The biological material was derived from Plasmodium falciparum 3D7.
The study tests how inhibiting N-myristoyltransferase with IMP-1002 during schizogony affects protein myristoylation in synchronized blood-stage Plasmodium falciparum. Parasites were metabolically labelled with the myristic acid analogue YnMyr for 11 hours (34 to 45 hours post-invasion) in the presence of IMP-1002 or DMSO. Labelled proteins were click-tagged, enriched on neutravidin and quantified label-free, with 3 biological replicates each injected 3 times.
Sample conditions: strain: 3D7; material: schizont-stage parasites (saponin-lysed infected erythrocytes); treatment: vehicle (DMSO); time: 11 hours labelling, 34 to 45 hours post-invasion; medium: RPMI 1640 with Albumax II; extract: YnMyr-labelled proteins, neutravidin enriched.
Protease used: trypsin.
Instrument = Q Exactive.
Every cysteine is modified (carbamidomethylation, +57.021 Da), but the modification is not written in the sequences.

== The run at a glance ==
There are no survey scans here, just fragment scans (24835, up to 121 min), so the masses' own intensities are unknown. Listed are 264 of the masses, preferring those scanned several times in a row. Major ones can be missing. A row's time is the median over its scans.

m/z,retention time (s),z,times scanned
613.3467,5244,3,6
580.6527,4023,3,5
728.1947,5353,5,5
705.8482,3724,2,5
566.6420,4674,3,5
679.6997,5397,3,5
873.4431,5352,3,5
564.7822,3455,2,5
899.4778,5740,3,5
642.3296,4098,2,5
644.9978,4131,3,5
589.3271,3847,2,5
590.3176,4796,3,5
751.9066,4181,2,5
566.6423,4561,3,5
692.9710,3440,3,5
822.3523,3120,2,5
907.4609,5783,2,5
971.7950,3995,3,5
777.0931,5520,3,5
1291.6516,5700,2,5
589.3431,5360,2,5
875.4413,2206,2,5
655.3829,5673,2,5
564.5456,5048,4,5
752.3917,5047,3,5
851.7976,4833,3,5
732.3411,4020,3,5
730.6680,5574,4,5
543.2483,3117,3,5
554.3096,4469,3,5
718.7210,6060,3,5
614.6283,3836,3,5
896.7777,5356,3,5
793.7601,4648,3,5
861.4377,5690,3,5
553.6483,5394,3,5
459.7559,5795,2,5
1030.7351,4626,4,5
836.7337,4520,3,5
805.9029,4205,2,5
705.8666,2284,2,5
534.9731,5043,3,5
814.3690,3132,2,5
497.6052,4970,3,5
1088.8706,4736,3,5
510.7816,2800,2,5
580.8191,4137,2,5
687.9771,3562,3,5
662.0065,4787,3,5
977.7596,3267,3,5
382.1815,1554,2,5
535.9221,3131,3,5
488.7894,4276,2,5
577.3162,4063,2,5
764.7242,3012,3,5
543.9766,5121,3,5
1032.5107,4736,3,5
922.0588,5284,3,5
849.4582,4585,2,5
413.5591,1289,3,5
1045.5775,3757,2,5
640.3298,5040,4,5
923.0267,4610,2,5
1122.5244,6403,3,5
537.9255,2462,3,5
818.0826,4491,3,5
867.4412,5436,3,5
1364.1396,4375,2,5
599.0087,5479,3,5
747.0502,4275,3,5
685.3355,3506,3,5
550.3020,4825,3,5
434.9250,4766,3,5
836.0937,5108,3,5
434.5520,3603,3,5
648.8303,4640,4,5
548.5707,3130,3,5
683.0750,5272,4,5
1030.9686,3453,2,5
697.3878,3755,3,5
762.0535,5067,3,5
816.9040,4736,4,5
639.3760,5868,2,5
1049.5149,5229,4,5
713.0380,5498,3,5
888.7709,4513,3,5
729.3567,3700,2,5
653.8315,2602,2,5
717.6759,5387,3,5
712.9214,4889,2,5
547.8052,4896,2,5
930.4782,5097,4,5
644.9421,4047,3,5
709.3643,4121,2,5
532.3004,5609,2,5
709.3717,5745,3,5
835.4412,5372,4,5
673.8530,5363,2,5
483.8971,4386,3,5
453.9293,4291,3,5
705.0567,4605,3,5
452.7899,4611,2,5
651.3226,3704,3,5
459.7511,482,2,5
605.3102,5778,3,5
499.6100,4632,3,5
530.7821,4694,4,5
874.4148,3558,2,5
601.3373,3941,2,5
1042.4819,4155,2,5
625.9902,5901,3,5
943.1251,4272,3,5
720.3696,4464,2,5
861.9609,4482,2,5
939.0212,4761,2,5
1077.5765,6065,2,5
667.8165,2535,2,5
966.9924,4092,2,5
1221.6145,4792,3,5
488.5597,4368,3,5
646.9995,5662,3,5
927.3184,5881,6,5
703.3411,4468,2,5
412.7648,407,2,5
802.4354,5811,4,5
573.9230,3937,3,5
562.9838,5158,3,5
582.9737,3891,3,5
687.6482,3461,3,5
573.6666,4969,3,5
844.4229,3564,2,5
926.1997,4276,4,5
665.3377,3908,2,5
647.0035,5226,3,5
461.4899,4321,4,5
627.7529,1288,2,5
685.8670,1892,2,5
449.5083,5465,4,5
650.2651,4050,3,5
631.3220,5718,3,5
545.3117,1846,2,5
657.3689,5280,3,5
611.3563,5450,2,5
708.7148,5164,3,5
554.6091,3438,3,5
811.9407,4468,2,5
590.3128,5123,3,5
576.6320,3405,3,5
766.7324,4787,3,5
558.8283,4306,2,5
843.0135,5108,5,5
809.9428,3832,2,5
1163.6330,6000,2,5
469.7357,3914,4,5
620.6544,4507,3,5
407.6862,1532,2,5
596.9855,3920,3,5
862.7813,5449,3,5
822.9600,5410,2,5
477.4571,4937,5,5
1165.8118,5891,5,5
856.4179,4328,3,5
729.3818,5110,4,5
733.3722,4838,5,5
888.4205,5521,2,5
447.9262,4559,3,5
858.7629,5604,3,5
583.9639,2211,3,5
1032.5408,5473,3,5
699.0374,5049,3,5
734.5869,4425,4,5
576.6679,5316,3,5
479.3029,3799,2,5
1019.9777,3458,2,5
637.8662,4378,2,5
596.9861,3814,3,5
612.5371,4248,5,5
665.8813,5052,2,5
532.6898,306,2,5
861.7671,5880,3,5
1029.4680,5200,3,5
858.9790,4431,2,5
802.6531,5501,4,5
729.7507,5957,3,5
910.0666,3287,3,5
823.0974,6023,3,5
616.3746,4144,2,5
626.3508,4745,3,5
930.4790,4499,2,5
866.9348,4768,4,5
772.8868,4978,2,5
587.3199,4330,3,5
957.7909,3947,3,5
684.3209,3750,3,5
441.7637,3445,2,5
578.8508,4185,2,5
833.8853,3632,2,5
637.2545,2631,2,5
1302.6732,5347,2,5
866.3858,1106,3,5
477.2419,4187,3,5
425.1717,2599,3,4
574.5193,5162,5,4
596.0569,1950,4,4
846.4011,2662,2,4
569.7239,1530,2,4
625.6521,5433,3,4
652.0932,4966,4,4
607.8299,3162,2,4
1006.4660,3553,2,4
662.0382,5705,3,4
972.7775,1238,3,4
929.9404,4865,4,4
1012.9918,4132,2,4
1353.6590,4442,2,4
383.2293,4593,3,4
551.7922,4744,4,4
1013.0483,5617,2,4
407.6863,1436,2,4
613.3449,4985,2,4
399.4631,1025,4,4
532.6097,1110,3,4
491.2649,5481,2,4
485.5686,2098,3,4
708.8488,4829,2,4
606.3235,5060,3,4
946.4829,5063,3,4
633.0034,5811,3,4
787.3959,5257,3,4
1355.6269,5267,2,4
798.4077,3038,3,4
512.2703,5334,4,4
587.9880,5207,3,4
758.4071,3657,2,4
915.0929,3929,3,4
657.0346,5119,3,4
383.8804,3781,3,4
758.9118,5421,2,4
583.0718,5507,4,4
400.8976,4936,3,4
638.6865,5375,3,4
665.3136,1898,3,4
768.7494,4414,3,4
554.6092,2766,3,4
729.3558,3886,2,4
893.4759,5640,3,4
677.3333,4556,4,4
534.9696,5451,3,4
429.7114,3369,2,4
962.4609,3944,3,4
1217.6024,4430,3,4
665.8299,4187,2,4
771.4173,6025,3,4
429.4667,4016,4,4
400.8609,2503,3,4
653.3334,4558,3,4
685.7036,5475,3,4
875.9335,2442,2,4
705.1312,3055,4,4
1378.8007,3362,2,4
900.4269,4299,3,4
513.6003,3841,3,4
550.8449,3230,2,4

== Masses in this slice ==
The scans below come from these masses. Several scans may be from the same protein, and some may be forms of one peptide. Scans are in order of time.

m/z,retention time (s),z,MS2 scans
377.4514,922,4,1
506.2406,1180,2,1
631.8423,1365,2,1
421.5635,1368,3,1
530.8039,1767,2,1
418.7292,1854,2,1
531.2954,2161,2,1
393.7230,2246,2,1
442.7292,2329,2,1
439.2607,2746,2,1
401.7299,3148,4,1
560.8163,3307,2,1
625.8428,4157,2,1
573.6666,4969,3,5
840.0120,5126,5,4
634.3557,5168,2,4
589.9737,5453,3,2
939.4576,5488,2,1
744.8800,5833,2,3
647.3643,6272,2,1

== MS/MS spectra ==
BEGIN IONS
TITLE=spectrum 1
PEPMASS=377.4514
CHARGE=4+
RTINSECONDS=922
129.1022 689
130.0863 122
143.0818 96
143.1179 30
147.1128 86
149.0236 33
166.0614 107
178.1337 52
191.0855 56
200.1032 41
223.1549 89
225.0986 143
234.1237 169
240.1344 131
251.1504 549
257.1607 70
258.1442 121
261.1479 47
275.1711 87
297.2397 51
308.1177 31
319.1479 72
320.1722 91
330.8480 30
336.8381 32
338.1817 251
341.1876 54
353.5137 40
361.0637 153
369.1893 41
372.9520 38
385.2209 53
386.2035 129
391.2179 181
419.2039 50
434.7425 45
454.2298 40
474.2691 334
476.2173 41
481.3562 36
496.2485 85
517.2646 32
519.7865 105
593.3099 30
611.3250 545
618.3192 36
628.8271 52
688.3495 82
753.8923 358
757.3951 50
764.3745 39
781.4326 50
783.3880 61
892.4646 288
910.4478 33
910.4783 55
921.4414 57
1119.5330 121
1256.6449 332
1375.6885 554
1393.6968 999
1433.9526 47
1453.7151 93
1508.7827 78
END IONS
Matched peaks: 147.1128: y_1 +K | 275.1711: y_2 +Q | 474.2691: y_4 +AQ | 611.3250: y_5 +H | 781.4326: y_7 +GI | 391.2179: y_7^2 | 261.1479: y_7^3 | 910.4783: y_8 +E | 519.7865: y_9^2 +K | 1256.6449: y_11 +SM | 628.8271: y_11^2 | 1393.6968: y_12 +H | 251.1504: b_2 +LH | 338.1817: b_3 +S | 783.3880: b_7 | 517.2646: b_9^2 +IH | 454.2298: b_12^3 +AQQ | 129.1022: y_1-18 | 130.0863: y_1-17 | 257.1607: y_2-18 | 258.1442: y_2-17 | 385.2209: y_3-18 | 386.2035: y_3-17 | 892.4646: y_8-18 | 1375.6885: y_12-18 | 688.3495: y_12-18^2 | 320.1722: b_3-18 | 223.1549: a_2 | 372.9520: prec-18^4 | 753.8923: prec^2 | 200.1032: internal AQ | 225.0986: internal HS | 476.2173: internal SMKE
Peptide: LHSMKEGIHAQQK 99%

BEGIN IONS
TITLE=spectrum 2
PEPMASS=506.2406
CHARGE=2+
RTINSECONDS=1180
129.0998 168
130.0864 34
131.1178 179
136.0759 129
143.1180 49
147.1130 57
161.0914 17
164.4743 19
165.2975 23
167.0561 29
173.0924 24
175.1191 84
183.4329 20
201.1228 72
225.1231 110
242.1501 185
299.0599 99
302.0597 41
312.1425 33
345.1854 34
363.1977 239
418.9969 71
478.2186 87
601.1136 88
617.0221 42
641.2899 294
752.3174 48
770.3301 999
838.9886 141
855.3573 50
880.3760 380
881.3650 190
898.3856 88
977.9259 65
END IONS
Matched peaks: 175.1191: y_1 +R | 363.1977: y_3 +TS | 478.2186: y_4 +D | 641.2899: y_5 +Y | 770.3301: y_6 +E | 898.3856: y_7 +Q | 242.1501: b_2 +IQ | 345.1854: y_3-18 | 312.1425: y_5-18^2 | 752.3174: y_6-18 | 880.3760: y_7-18 | 881.3650: y_7-17 | 225.1231: b_2-17 | 136.0759: imm. Y
Peptide: IQEYDTSR 99%

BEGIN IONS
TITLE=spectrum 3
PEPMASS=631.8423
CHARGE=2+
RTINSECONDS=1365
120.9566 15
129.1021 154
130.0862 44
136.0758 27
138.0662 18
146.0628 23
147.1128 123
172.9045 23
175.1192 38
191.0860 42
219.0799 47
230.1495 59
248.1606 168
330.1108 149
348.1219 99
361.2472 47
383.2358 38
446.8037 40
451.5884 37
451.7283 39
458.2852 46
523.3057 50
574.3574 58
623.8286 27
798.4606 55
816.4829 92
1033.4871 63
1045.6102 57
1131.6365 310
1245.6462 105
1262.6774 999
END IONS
Matched peaks: 147.1128: y_1 +K | 248.1606: y_2 +T | 361.2472: y_3 +L | 574.3574: y_5 +NV | 458.2852: y_8^2 +VNK | 1131.6365: y_10 +SE | 219.0799: b_2 +MS | 348.1219: b_3 +E | 451.7283: b_8^2 | 129.1021: y_1-18 | 130.0862: y_1-17 | 230.1495: y_2-18 | 330.1108: b_3-18 | 191.0860: a_2 | 1262.6774: prec
Peptide: MSEVNKNVLTK 99%

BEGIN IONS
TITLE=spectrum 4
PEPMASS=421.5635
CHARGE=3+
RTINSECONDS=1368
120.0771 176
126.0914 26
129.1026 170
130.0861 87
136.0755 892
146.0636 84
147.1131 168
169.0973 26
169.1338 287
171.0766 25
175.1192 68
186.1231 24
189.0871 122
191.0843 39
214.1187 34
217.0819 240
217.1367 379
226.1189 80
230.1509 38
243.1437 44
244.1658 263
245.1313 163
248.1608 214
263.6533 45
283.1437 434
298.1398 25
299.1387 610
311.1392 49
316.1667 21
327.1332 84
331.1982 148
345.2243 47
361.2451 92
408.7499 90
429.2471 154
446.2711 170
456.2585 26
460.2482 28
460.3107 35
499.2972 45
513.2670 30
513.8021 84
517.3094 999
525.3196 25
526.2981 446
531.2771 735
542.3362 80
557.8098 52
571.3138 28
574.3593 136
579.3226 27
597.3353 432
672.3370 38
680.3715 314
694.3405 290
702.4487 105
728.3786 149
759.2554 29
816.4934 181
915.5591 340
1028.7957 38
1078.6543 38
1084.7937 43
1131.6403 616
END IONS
Same neutral mass as scan 3, at another charge and at about the same time. Recurring here: scan 3's y_1, y_2, y_3, y_5 and y_10.
Matched peaks: 147.1131: y_1 +K | 248.1608: y_2 +T | 361.2451: y_3 +L | 460.3107: y_4 +V | 574.3593: y_5 +N | 702.4487: y_6 +K | 816.4934: y_7 +N | 408.7499: y_7^2 | 915.5591: y_8 +V | 1131.6403: y_10 +SE | 129.1026: y_1-18 | 130.0861: y_1-17 | 230.1509: y_2-18 | 513.8021: y_9-18^2 | 557.8098: y_10-17^2 | 191.0843: a_2 | 456.2585: internal VNKN
Peptide: MSEVNKNVLTK 99%

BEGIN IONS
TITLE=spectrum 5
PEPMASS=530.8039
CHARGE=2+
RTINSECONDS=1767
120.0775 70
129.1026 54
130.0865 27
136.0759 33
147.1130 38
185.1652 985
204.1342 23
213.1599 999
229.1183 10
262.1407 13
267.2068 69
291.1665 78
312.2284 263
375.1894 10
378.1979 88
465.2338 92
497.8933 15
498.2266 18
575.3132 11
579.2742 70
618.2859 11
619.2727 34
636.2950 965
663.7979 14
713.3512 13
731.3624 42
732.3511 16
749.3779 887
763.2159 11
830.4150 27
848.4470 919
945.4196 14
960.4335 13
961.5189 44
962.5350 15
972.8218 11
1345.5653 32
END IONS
Matched peaks: 147.1130: y_1 +K | 204.1342: y_2 +G | 291.1665: y_3 +S | 378.1979: y_4 +S | 465.2338: y_5 +S | 579.2742: y_6 +N | 636.2950: y_7 +G | 749.3779: y_8 +I | 375.1894: y_8^2 | 848.4470: y_9 +V | 213.1599: b_2 +VL | 312.2284: b_3 +V | 129.1026: y_1-18 | 130.0865: y_1-17 | 618.2859: y_7-18 | 619.2727: y_7-17 | 731.3624: y_8-18 | 732.3511: y_8-17 | 185.1652: a_2
Peptide: VLVIGNSSSGK 99%

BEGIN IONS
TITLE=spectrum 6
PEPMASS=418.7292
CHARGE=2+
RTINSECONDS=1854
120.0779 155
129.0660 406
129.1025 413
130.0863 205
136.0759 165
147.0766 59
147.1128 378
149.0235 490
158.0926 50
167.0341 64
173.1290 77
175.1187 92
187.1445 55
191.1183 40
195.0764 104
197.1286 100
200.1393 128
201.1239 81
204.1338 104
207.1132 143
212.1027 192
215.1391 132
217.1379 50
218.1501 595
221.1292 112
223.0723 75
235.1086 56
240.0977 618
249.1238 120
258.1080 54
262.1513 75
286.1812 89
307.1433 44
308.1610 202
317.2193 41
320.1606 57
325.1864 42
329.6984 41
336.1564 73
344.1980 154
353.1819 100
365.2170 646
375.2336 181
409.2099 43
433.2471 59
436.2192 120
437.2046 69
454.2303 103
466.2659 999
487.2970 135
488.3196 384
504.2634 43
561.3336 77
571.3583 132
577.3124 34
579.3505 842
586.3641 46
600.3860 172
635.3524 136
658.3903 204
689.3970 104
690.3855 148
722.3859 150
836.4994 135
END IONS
Matched peaks: 147.1128: y_1 +K | 218.1501: y_2 +A | 365.2170: y_3 +F | 466.2659: y_4 +T | 579.3505: y_5 +L | 258.1080: b_2 +EQ | 129.1025: y_1-18 | 130.0863: y_1-17 | 200.1393: y_2-18 | 201.1239: y_2-17 | 561.3336: y_5-18 | 689.3970: y_6-18 | 690.3855: y_6-17 | 240.0977: b_2-18 | 353.1819: b_3-18 | 454.2303: b_4-18 | 187.1445: internal LT-28 | 197.1286: internal LT-18 | 215.1391: internal LT | 221.1292: internal TF-28 | 249.1238: internal TF | 320.1606: internal TFA | 433.2471: internal LTFA
Peptide: EQLTFAK 90%

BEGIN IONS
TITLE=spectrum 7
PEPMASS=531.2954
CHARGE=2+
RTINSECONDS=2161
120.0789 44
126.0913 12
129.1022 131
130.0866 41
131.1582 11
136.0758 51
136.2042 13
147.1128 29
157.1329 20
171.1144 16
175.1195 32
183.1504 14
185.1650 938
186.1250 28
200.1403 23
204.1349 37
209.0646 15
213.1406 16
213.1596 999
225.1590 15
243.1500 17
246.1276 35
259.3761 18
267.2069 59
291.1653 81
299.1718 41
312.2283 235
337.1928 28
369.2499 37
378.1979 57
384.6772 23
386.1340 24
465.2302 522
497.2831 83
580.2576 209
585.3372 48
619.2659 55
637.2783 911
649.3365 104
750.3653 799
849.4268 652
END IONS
Against scan 5, this peptide measures about 0.98 Da heavier. Shared peaks include scan 5's b_2, b_3, y_1, y_2, y_3, y_4 and y_5. Shifted by that mass: that scan's y_6 to 580.2576, y_7 to 637.2783, y_8 to 750.3653, y_9 to 849.4268.
Matched peaks: 147.1128: y_1 +K | 204.1349: y_2 +G | 291.1653: y_3 +S | 378.1979: y_4 +S | 465.2302: y_5 +S | 580.2576: y_6 +N(deam) | 637.2783: y_7 +G | 750.3653: y_8 +I | 849.4268: y_9 +V | 213.1596: b_2 +VL | 312.2283: b_3 +V | 129.1022: y_1-18 | 130.0866: y_1-17 | 186.1250: y_2-18 | 619.2659: y_7-18 | 185.1650: a_2 | 171.1144: internal IG
Peptide: VLVIGN(deam)SSSGK 99%

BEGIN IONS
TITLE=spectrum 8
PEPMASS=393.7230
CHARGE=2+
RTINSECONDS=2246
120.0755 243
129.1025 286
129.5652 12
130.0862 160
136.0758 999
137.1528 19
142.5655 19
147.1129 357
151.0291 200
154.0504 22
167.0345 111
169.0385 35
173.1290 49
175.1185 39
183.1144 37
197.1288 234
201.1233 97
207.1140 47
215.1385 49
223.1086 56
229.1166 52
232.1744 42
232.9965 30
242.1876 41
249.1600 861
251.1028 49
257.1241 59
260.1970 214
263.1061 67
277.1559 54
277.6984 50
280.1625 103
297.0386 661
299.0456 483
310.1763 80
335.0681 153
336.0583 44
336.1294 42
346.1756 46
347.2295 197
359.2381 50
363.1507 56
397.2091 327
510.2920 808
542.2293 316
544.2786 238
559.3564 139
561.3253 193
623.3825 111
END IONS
Matched peaks: none made
Peptide: no peptide assigned

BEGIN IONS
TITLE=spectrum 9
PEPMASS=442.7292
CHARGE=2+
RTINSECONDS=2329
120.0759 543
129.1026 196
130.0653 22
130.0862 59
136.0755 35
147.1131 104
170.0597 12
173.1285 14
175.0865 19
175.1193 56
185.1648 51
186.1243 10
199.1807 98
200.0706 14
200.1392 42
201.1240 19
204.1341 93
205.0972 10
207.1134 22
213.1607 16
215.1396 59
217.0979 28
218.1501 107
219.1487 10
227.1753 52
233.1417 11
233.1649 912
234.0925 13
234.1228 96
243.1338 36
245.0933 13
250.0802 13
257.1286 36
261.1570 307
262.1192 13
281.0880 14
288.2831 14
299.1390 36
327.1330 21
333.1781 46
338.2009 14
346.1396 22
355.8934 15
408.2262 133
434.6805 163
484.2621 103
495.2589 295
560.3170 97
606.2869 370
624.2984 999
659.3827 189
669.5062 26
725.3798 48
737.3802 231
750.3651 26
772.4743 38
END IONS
Matched peaks: 147.1131: y_1 +K | 204.1341: y_2 +G | 408.2262: y_4 +FG | 495.2589: y_5 +S | 737.3802: y_7 +IE | 261.1570: b_2 +FI | 624.2984: b_5 +ESF | 129.1026: y_1-18 | 130.0862: y_1-17 | 186.1243: y_2-18 | 606.2869: b_5-18 | 233.1649: a_2 | 205.0972: internal FG | 215.1396: internal IE-28 | 243.1338: internal IE | 262.1192: internal FGG
Peptide: FIESFGGK 99%

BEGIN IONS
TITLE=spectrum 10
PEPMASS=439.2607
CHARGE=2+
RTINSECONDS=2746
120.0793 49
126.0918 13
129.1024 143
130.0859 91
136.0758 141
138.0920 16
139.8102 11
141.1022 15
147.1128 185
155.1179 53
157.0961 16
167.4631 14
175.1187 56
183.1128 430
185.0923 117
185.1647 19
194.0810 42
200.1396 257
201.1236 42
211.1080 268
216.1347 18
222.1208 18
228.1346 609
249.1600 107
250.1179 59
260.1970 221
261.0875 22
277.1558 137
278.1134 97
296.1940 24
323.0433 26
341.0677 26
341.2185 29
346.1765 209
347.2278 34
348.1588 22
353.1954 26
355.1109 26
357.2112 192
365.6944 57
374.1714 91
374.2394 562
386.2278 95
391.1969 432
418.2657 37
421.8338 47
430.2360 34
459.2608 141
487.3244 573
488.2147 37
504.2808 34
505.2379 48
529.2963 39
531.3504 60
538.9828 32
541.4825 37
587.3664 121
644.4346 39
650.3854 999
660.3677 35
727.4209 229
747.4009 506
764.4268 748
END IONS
Matched peaks: 147.1128: y_1 +K | 260.1970: y_2 +I | 374.2394: y_3 +N | 487.3244: y_4 +I | 650.3854: y_5 +Y | 764.4268: y_6 +N | 228.1346: b_2 +IN | 391.1969: b_3 +Y | 504.2808: b_4 +I | 129.1024: y_1-18 | 130.0859: y_1-17 | 357.2112: y_3-17 | 747.4009: y_6-17 | 211.1080: b_2-17 | 374.1714: b_3-17 | 200.1396: a_2 | 249.1600: internal YI-28 | 250.1179: internal NY-28 | 277.1558: internal YI | 278.1134: internal NY | 341.2185: internal INI | 505.2379: internal NYIN | 136.0758: imm. Y
Peptide: INYINIK 20%; INYINLK 20%; LNYLNIK 20%; INYLNIK 20%; something else 20%
I/L variants: identical fragment masses.

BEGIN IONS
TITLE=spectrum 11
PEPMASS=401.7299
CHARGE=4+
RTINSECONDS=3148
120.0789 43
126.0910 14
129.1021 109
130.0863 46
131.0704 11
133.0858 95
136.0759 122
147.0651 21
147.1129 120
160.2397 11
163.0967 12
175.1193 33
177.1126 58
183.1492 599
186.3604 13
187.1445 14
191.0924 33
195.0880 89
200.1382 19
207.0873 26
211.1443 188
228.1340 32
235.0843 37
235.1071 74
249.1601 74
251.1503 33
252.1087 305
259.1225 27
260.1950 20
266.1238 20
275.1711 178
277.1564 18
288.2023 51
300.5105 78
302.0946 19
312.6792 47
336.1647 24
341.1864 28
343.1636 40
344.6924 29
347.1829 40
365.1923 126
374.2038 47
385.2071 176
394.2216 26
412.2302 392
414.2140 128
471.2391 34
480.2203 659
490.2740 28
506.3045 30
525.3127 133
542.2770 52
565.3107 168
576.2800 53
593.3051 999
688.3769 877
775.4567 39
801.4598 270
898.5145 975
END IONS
Matched peaks: 147.1129: y_1 +K | 275.1711: y_3 +GA | 412.2302: y_4 +H | 525.3127: y_5 +I | 688.3769: y_6 +Y | 344.6924: y_6^2 | 801.4598: y_7 +I | 898.5145: y_8 +P | 506.3045: y_9^2 +L | 252.1087: b_2 +HN | 365.1923: b_3 +I | 480.2203: b_4 +D | 593.3051: b_5 +L | 129.1021: y_1-18 | 130.0863: y_1-17 | 200.1382: y_2-18 | 394.2216: y_4-18 | 235.0843: b_2-17 | 347.1829: b_3-18 | 576.2800: b_5-17 | 565.3107: a_5 | 183.1492: internal LP-28 | 195.0880: internal HG | 211.1443: internal LP | 228.1340: internal NI | 249.1601: internal IY-28 | 251.1503: internal IH | 266.1238: internal HGA | 277.1564: internal IY | 343.1636: internal NID | 414.2140: internal YIH | 136.0759: imm. Y
Peptide: HNIDLLPIYIHGAK 99%

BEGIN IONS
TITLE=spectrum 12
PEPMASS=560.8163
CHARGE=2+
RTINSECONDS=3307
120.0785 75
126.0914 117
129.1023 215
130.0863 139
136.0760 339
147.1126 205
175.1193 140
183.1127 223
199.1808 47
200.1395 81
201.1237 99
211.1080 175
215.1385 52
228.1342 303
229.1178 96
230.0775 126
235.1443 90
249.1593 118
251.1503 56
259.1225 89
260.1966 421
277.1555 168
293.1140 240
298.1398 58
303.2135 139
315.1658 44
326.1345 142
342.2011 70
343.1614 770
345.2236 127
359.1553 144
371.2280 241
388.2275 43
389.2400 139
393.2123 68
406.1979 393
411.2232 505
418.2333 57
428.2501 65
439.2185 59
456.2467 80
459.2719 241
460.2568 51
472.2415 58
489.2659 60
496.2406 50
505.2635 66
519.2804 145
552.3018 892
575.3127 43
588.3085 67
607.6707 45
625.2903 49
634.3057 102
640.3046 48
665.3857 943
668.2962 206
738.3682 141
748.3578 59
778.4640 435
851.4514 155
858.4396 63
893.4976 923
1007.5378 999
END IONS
Matched peaks: 147.1126: y_1 +K | 260.1966: y_2 +I | 389.2400: y_3 +E | 552.3018: y_4 +Y | 665.3857: y_5 +I | 778.4640: y_6 +I | 893.4976: y_7 +D | 1007.5378: y_8 +N | 228.1342: b_2 +IN | 343.1614: b_3 +D | 456.2467: b_4 +I | 129.1023: y_1-18 | 130.0863: y_1-17 | 371.2280: y_3-18 | 211.1080: b_2-17 | 326.1345: b_3-17 | 439.2185: b_4-17 | 200.1395: a_2 | 315.1658: a_3 | 428.2501: a_4 | 201.1237: internal DI-28 | 229.1178: internal DI | 230.0775: internal ND | 249.1593: internal IY-28 | 277.1555: internal IY | 293.1140: internal YE | 342.2011: internal DII | 406.1979: internal IYE | 505.2635: internal DIIY | 519.2804: internal IIYE | 136.0760: imm. Y
Peptide: INDIIYEIK 99%

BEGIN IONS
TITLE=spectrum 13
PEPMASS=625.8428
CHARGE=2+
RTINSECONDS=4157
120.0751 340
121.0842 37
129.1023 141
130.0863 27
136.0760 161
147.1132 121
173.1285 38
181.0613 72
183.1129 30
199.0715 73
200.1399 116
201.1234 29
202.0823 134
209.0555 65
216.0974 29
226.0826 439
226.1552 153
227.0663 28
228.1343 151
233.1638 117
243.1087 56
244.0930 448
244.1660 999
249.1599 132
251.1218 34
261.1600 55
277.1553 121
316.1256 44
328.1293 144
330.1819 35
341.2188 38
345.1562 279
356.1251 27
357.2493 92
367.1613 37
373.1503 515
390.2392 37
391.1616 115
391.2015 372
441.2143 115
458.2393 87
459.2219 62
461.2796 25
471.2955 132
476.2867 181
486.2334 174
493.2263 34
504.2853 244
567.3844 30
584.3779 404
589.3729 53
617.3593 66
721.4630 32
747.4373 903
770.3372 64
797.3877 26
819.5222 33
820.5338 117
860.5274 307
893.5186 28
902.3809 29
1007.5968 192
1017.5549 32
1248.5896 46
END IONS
Matched peaks: 147.1132: y_1 +K | 244.1660: y_2 +P | 357.2493: y_3 +I | 471.2955: y_4 +N | 584.3779: y_5 +L | 747.4373: y_6 +Y | 860.5274: y_7 +L | 1007.5968: y_8 +F | 244.0930: b_2 +EN | 391.1616: b_3 +F | 129.1023: y_1-18 | 130.0863: y_1-17 | 226.1552: y_2-18 | 226.0826: b_2-18 | 227.0663: b_2-17 | 373.1503: b_3-18 | 486.2334: b_4-18 | 216.0974: a_2 | 200.1399: internal LN-28 | 228.1343: internal LN | 233.1638: internal FL-28 | 249.1599: internal LY-28 | 261.1600: internal FL | 277.1553: internal LY | 341.2188: internal LNI | 390.2392: internal LYL | 391.2015: internal YLN | 504.2853: internal LYLN | 136.0760: imm. Y
Peptide: ENFLYLNIPK 99%

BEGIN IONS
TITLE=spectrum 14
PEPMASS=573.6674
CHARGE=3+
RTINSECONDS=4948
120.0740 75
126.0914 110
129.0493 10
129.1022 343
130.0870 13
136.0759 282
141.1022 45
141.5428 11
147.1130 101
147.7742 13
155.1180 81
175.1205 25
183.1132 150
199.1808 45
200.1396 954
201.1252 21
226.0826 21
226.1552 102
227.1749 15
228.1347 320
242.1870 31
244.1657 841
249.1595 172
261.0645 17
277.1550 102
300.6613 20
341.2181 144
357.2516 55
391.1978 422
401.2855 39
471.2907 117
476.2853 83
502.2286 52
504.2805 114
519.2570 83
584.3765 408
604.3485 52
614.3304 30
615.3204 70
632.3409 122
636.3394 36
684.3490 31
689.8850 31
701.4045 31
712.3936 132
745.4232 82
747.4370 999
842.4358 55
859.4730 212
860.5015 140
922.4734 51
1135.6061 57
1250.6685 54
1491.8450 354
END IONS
Relative to scan 13, this peptide measures about 468.31 Da heavier. The peaks in common include that scan's y_1, y_2, y_3, y_4, y_5 and y_6. Shifted by that mass: that scan's b_2 to 712.3936 (b_6 here), b_3 to 859.4730 (b_7 here).
Matched peaks: 147.1130: y_1 +K | 244.1657: y_2 +P | 357.2516: y_3 +I | 471.2907: y_4 +N | 584.3765: y_5 +L | 747.4370: y_6 +Y | 1250.6685: y_10 | 689.8850: y_11^2 +K | 1491.8450: y_12 +L | 228.1347: b_2 +NI | 341.2181: b_3 +L | 712.3936: b_6 +KEN | 859.4730: b_7 +F | 1135.6061: b_9 +LY | 129.1022: y_1-18 | 130.0870: y_1-17 | 226.1552: b_4-18^2 | 842.4358: b_7-17 | 200.1396: a_2 | 199.1808: internal IL-28 | 227.1749: internal IL | 242.1870: internal LK | 249.1595: internal LY-28 | 277.1550: internal LY | 391.1978: internal YLN | 504.2805: internal LYLN | 519.2570: internal KENF | 136.0759: imm. Y
Peptide: NILKENFLYLNIPK 99%

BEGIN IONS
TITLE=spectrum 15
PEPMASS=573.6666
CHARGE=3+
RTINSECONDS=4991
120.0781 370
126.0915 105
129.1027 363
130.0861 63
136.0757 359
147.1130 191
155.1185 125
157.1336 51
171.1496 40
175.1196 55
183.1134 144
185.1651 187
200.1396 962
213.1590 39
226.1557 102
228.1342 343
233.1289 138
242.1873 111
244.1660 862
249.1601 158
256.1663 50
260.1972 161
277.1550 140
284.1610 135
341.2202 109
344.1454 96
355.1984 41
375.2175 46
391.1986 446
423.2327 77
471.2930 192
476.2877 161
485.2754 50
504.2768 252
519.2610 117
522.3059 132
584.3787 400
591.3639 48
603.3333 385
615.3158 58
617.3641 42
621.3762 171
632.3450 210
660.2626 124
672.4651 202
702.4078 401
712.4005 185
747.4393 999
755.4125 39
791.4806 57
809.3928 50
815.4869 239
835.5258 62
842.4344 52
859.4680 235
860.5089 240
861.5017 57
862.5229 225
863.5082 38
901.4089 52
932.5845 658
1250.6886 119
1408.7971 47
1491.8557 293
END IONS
Same precursor as scan 14. Recurring here: scan 14's b_7, y_1, y_2, y_4, y_5, y_6, y_10 and y_12.
Matched peaks: 147.1130: y_1 +K | 244.1660: y_2 +P | 471.2930: y_4 +NI | 584.3787: y_5 +L | 747.4393: y_6 +Y | 1250.6886: y_10 | 1491.8557: y_12 +LK | 228.1342: b_2 +NI | 341.2202: b_3 +L | 712.4005: b_6 +KEN | 859.4680: b_7 +F | 129.1027: y_1-18 | 130.0861: y_1-17 | 226.1557: b_4-18^2 | 842.4344: b_7-17 | 200.1396: a_2 | 242.1873: internal LK | 249.1601: internal LY-28 | 277.1550: internal LY | 391.1986: internal YLN | 485.2754: internal LKEN | 120.0781: imm. F | 136.0757: imm. Y
Peptide: NILKENFLYLNIPK 99%

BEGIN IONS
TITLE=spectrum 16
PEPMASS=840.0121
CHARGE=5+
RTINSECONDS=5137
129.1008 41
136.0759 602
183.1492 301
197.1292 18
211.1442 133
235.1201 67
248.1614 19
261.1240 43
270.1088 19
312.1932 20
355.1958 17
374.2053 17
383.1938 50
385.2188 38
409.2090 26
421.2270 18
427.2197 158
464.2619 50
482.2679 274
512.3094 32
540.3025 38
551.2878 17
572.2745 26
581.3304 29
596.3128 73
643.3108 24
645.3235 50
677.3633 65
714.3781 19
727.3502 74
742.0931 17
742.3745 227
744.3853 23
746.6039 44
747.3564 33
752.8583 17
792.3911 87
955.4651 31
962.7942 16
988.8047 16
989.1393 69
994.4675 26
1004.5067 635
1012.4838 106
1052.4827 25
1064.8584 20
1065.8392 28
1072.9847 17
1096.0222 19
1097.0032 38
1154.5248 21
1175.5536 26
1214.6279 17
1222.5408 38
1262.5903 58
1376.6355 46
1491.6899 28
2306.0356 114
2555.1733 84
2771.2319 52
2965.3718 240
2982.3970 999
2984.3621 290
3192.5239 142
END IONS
Matched peaks: none made
Peptide: no confident match

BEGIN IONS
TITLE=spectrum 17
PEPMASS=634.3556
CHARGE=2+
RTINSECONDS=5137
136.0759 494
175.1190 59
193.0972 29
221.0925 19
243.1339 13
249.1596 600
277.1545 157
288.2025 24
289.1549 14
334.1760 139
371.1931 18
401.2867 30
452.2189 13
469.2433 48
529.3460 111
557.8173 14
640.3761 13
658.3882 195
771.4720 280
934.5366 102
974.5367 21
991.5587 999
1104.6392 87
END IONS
Matched peaks: 175.1190: y_1 +R | 288.2025: y_2 +L | 401.2867: y_3 +L | 529.3460: y_4 +Q | 658.3882: y_5 +E | 771.4720: y_6 +L | 934.5366: y_7 +Y | 991.5587: y_8 +G | 1104.6392: y_9 +L | 277.1545: b_2 +YL | 334.1760: b_3 +G | 640.3761: y_5-18 | 974.5367: y_8-17 | 249.1596: a_2 | 193.0972: internal GY-28 | 221.0925: internal GY | 243.1339: internal LE | 371.1931: internal LEQ | 136.0759: imm. Y
Peptide: YLGYLEQLLR 99%

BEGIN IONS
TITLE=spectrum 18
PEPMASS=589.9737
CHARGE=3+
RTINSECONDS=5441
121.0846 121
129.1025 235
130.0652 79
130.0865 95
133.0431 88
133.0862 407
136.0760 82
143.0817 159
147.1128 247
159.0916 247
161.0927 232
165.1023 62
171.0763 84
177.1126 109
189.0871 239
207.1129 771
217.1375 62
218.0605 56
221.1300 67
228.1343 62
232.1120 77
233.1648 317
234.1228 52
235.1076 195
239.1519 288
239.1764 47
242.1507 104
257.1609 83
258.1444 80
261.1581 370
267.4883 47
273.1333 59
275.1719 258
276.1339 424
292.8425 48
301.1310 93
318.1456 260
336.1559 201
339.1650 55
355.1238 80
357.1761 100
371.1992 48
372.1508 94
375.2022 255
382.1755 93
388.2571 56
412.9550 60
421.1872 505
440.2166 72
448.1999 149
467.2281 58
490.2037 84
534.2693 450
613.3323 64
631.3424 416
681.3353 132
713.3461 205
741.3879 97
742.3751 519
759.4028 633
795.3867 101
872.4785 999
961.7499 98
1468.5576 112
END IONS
Matched peaks: 147.1128: y_1 +K | 275.1719: y_2 +Q | 388.2571: y_3 +I | 631.3424: y_5 +EN | 759.4028: y_6 +Q | 872.4785: y_7 +L | 189.0871: b_2 +ST | 336.1559: b_3 +F | 129.1025: y_1-18 | 130.0865: y_1-17 | 257.1609: y_2-18 | 258.1444: y_2-17 | 613.3323: y_5-18 | 741.3879: y_6-18 | 742.3751: y_6-17 | 371.1992: y_6-18^2 | 171.0763: b_2-18 | 318.1456: b_3-18 | 161.0927: a_2 | 339.1650: internal ENI-18 | 357.1761: internal ENI | 372.1508: internal QEN | 375.2022: internal FIN | 448.1999: internal NWF | 159.0916: imm. W
Peptide: STFINWFLQENIQK 99%

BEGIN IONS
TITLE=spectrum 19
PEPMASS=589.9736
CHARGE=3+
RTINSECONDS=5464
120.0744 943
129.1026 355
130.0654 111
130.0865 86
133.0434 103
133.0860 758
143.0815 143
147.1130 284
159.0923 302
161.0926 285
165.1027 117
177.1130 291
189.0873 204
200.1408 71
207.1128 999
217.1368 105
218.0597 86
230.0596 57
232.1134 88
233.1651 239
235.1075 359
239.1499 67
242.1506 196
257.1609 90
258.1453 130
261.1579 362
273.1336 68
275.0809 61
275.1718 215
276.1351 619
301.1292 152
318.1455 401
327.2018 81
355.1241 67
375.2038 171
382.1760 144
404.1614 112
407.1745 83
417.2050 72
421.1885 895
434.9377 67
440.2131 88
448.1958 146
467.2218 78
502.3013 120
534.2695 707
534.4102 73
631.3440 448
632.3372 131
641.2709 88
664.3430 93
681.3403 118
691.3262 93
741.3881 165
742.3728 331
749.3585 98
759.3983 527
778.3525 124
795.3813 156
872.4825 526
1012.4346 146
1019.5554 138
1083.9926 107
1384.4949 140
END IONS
The same precursor as scan 18 and at about the same time. Shared peaks include that scan's b_2, y_1, y_2, y_5, y_6 and y_7.
Matched peaks: 147.1130: y_1 +K | 275.1718: y_2 +Q | 502.3013: y_4 +NI | 631.3440: y_5 +E | 759.3983: y_6 +Q | 872.4825: y_7 +L | 1019.5554: y_8 +F | 189.0873: b_2 +ST | 749.3585: b_6 | 129.1026: y_1-18 | 130.0865: y_1-17 | 257.1609: y_2-18 | 258.1453: y_2-17 | 741.3881: y_6-18 | 742.3728: y_6-17 | 318.1455: b_3-18 | 161.0926: a_2 | 375.2038: internal FIN | 448.1958: internal NWF | 159.0923: imm. W
Peptide: STFINWFLQENIQK 99%

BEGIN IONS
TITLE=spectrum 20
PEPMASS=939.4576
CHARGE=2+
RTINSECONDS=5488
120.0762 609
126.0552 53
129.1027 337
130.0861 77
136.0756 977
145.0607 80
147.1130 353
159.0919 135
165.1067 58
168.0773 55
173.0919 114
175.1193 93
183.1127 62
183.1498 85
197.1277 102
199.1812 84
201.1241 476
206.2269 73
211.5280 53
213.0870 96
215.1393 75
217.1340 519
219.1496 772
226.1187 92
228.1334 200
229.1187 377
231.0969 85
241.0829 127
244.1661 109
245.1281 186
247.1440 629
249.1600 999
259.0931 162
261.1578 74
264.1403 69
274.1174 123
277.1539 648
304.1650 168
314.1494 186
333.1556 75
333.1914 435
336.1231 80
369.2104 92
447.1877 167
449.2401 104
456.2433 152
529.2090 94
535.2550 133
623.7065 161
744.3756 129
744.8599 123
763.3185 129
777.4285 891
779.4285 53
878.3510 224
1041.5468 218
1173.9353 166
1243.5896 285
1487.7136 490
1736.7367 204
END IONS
Matched peaks: 147.1130: y_1 +K | 333.1914: y_2 +W | 777.4285: y_6 | 1041.5468: y_8 +TY | 1243.5896: y_10 +SD | 1487.7136: y_12 +PF | 247.1440: b_2 +VF | 304.1650: b_3 +G | 129.1027: y_1-18 | 130.0861: y_1-17 | 219.1496: a_2 | 447.1877: internal PFSD | 136.0756: imm. Y | 159.0919: imm. W
Peptide: VFGSPFSDTYPSFIWK 99%

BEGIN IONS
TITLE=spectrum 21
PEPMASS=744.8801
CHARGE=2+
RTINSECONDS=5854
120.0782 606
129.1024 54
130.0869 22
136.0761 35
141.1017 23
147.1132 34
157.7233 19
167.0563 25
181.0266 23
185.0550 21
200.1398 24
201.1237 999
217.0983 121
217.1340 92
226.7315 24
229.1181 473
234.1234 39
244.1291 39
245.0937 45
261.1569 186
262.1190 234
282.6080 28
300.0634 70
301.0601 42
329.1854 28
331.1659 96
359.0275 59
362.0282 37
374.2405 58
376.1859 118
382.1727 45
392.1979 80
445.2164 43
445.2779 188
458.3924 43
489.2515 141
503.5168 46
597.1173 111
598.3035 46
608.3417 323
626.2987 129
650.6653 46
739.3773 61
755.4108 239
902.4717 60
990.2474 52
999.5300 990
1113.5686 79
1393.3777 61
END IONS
Matched peaks: 147.1132: y_1 +K | 261.1569: y_2 +N | 374.2405: y_3 +L | 445.2779: y_4 +A | 608.3417: y_5 +Y | 755.4108: y_6 +F | 902.4717: y_7 +F | 999.5300: y_8 +P | 1113.5686: y_9 +N | 229.1181: b_2 +DI | 376.1859: b_3 +F | 129.1024: y_1-18 | 130.0869: y_1-17 | 244.1291: y_2-17 | 201.1237: a_2 | 234.1234: internal FN-28 | 262.1190: internal FN | 392.1979: internal PFF | 626.2987: internal PFFYA | 136.0761: imm. Y
Peptide: DIFNPFFYALNK 99%

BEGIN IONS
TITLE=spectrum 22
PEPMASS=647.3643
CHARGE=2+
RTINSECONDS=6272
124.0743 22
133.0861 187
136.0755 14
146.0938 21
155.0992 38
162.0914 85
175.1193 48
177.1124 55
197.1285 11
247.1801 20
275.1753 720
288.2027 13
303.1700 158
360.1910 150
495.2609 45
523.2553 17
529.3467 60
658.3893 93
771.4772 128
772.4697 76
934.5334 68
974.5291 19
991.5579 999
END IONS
Compared with scan 17, the neutral mass is about 26.02 Da heavier. Recurring here: scan 17's y_1, y_2, y_4, y_5, y_6, y_7 and y_8. Shifted by that mass: that scan's b_2 to 303.1700, b_3 to 360.1910.
Matched peaks: 175.1193: y_1 +R | 288.2027: y_2 +L | 529.3467: y_4 +QL | 658.3893: y_5 +E | 771.4772: y_6 +L | 934.5334: y_7 +Y | 991.5579: y_8 +G | 303.1700: b_2 +(+26)-YL | 360.1910: b_3 +G | 523.2553: b_4 +Y | 974.5291: y_8-17 | 162.0914: a_1 | 275.1753: a_2 | 495.2609: a_4 | 136.0755: imm. Y
Peptide: (+26)-YLGYLEQLLR 80%; something else 20%

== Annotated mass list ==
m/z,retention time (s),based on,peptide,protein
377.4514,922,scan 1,LHSMKEGIHAQQK,"CSN1S1 of Bos taurus, a contaminant"
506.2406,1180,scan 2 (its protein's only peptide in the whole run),IQEYDTSR,"Kelch domain-containing protein, putative (Q8IKF6) (rests on one peptide)"
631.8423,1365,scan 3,MSEVNKNVLTK,Uncharacterized protein (Q8IID6)
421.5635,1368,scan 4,MSEVNKNVLTK,Uncharacterized protein (Q8IID6)
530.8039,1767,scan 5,VLVIGNSSSGK,Dynamin N-terminal domain-containing protein (Q8IB44)
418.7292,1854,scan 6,EQLTFAK,Dynamin N-terminal domain-containing protein (Q8IB44)
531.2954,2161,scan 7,VLVIGN(deam)SSSGK,Dynamin N-terminal domain-containing protein (Q8IB44)
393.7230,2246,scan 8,no label,-
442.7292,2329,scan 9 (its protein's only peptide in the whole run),FIESFGGK,Hsc70-interacting protein (Q8I3J0) (rests on one peptide)
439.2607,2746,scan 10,INYINIK (only a guess),-
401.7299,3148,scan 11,HNIDLLPIYIHGAK,Dynamin N-terminal domain-containing protein (Q8IB44)
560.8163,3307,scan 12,INDIIYEIK,Dynamin N-terminal domain-containing protein (Q8IB44)
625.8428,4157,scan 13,ENFLYLNIPK,Uncharacterized protein (Q8IID6)
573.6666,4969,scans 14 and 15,NILKENFLYLNIPK,Uncharacterized protein (Q8IID6)
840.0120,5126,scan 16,no label,-
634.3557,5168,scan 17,YLGYLEQLLR,"CSN1S1 of Bos taurus, a contaminant"
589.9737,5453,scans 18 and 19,STFINWFLQENIQK,Dynamin N-terminal domain-containing protein (Q8IB44)
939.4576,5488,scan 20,VFGSPFSDTYPSFIWK,"Cytochrome b-c1 complex subunit 9, putative (C0H4H6)"
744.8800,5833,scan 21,DIFNPFFYALNK,"Cytochrome b-c1 complex subunit 9, putative (C0H4H6)"
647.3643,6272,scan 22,(+26)-YLGYLEQLLR (uncertain),"CSN1S1 of Bos taurus, a contaminant, if the peptide is right"

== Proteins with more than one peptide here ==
- Scans 1 and 17: 2 peptides of Alpha-S1-casein (CSN1S1, P02662, Bos taurus), a common contaminant. These scans cover residues 106-115 and 135-147 of its 214 residues. Scan 22 may belong here too.
- Scans 3, 4, 13, 14 and 15: 3 peptides of Uncharacterized protein (PF3D7_1122700, Q8IID6). These scans cover residues 111-121 and 150-163 of its 254 residues.
- Scans 5, 6, 7, 11, 12, 18 and 19: 5 peptides of Dynamin N-terminal domain-containing protein (PF3D7_0821000, Q8IB44). These scans cover residues 116-140, 301-314, 335-343 and 489-495 of its 514 residues.
- Scans 20 and 21: 2 peptides of Cytochrome b-c1 complex subunit 9, putative (PF3D7_0622600, C0H4H6). These scans cover residues 2-17 and 27-38 of its 96 residues.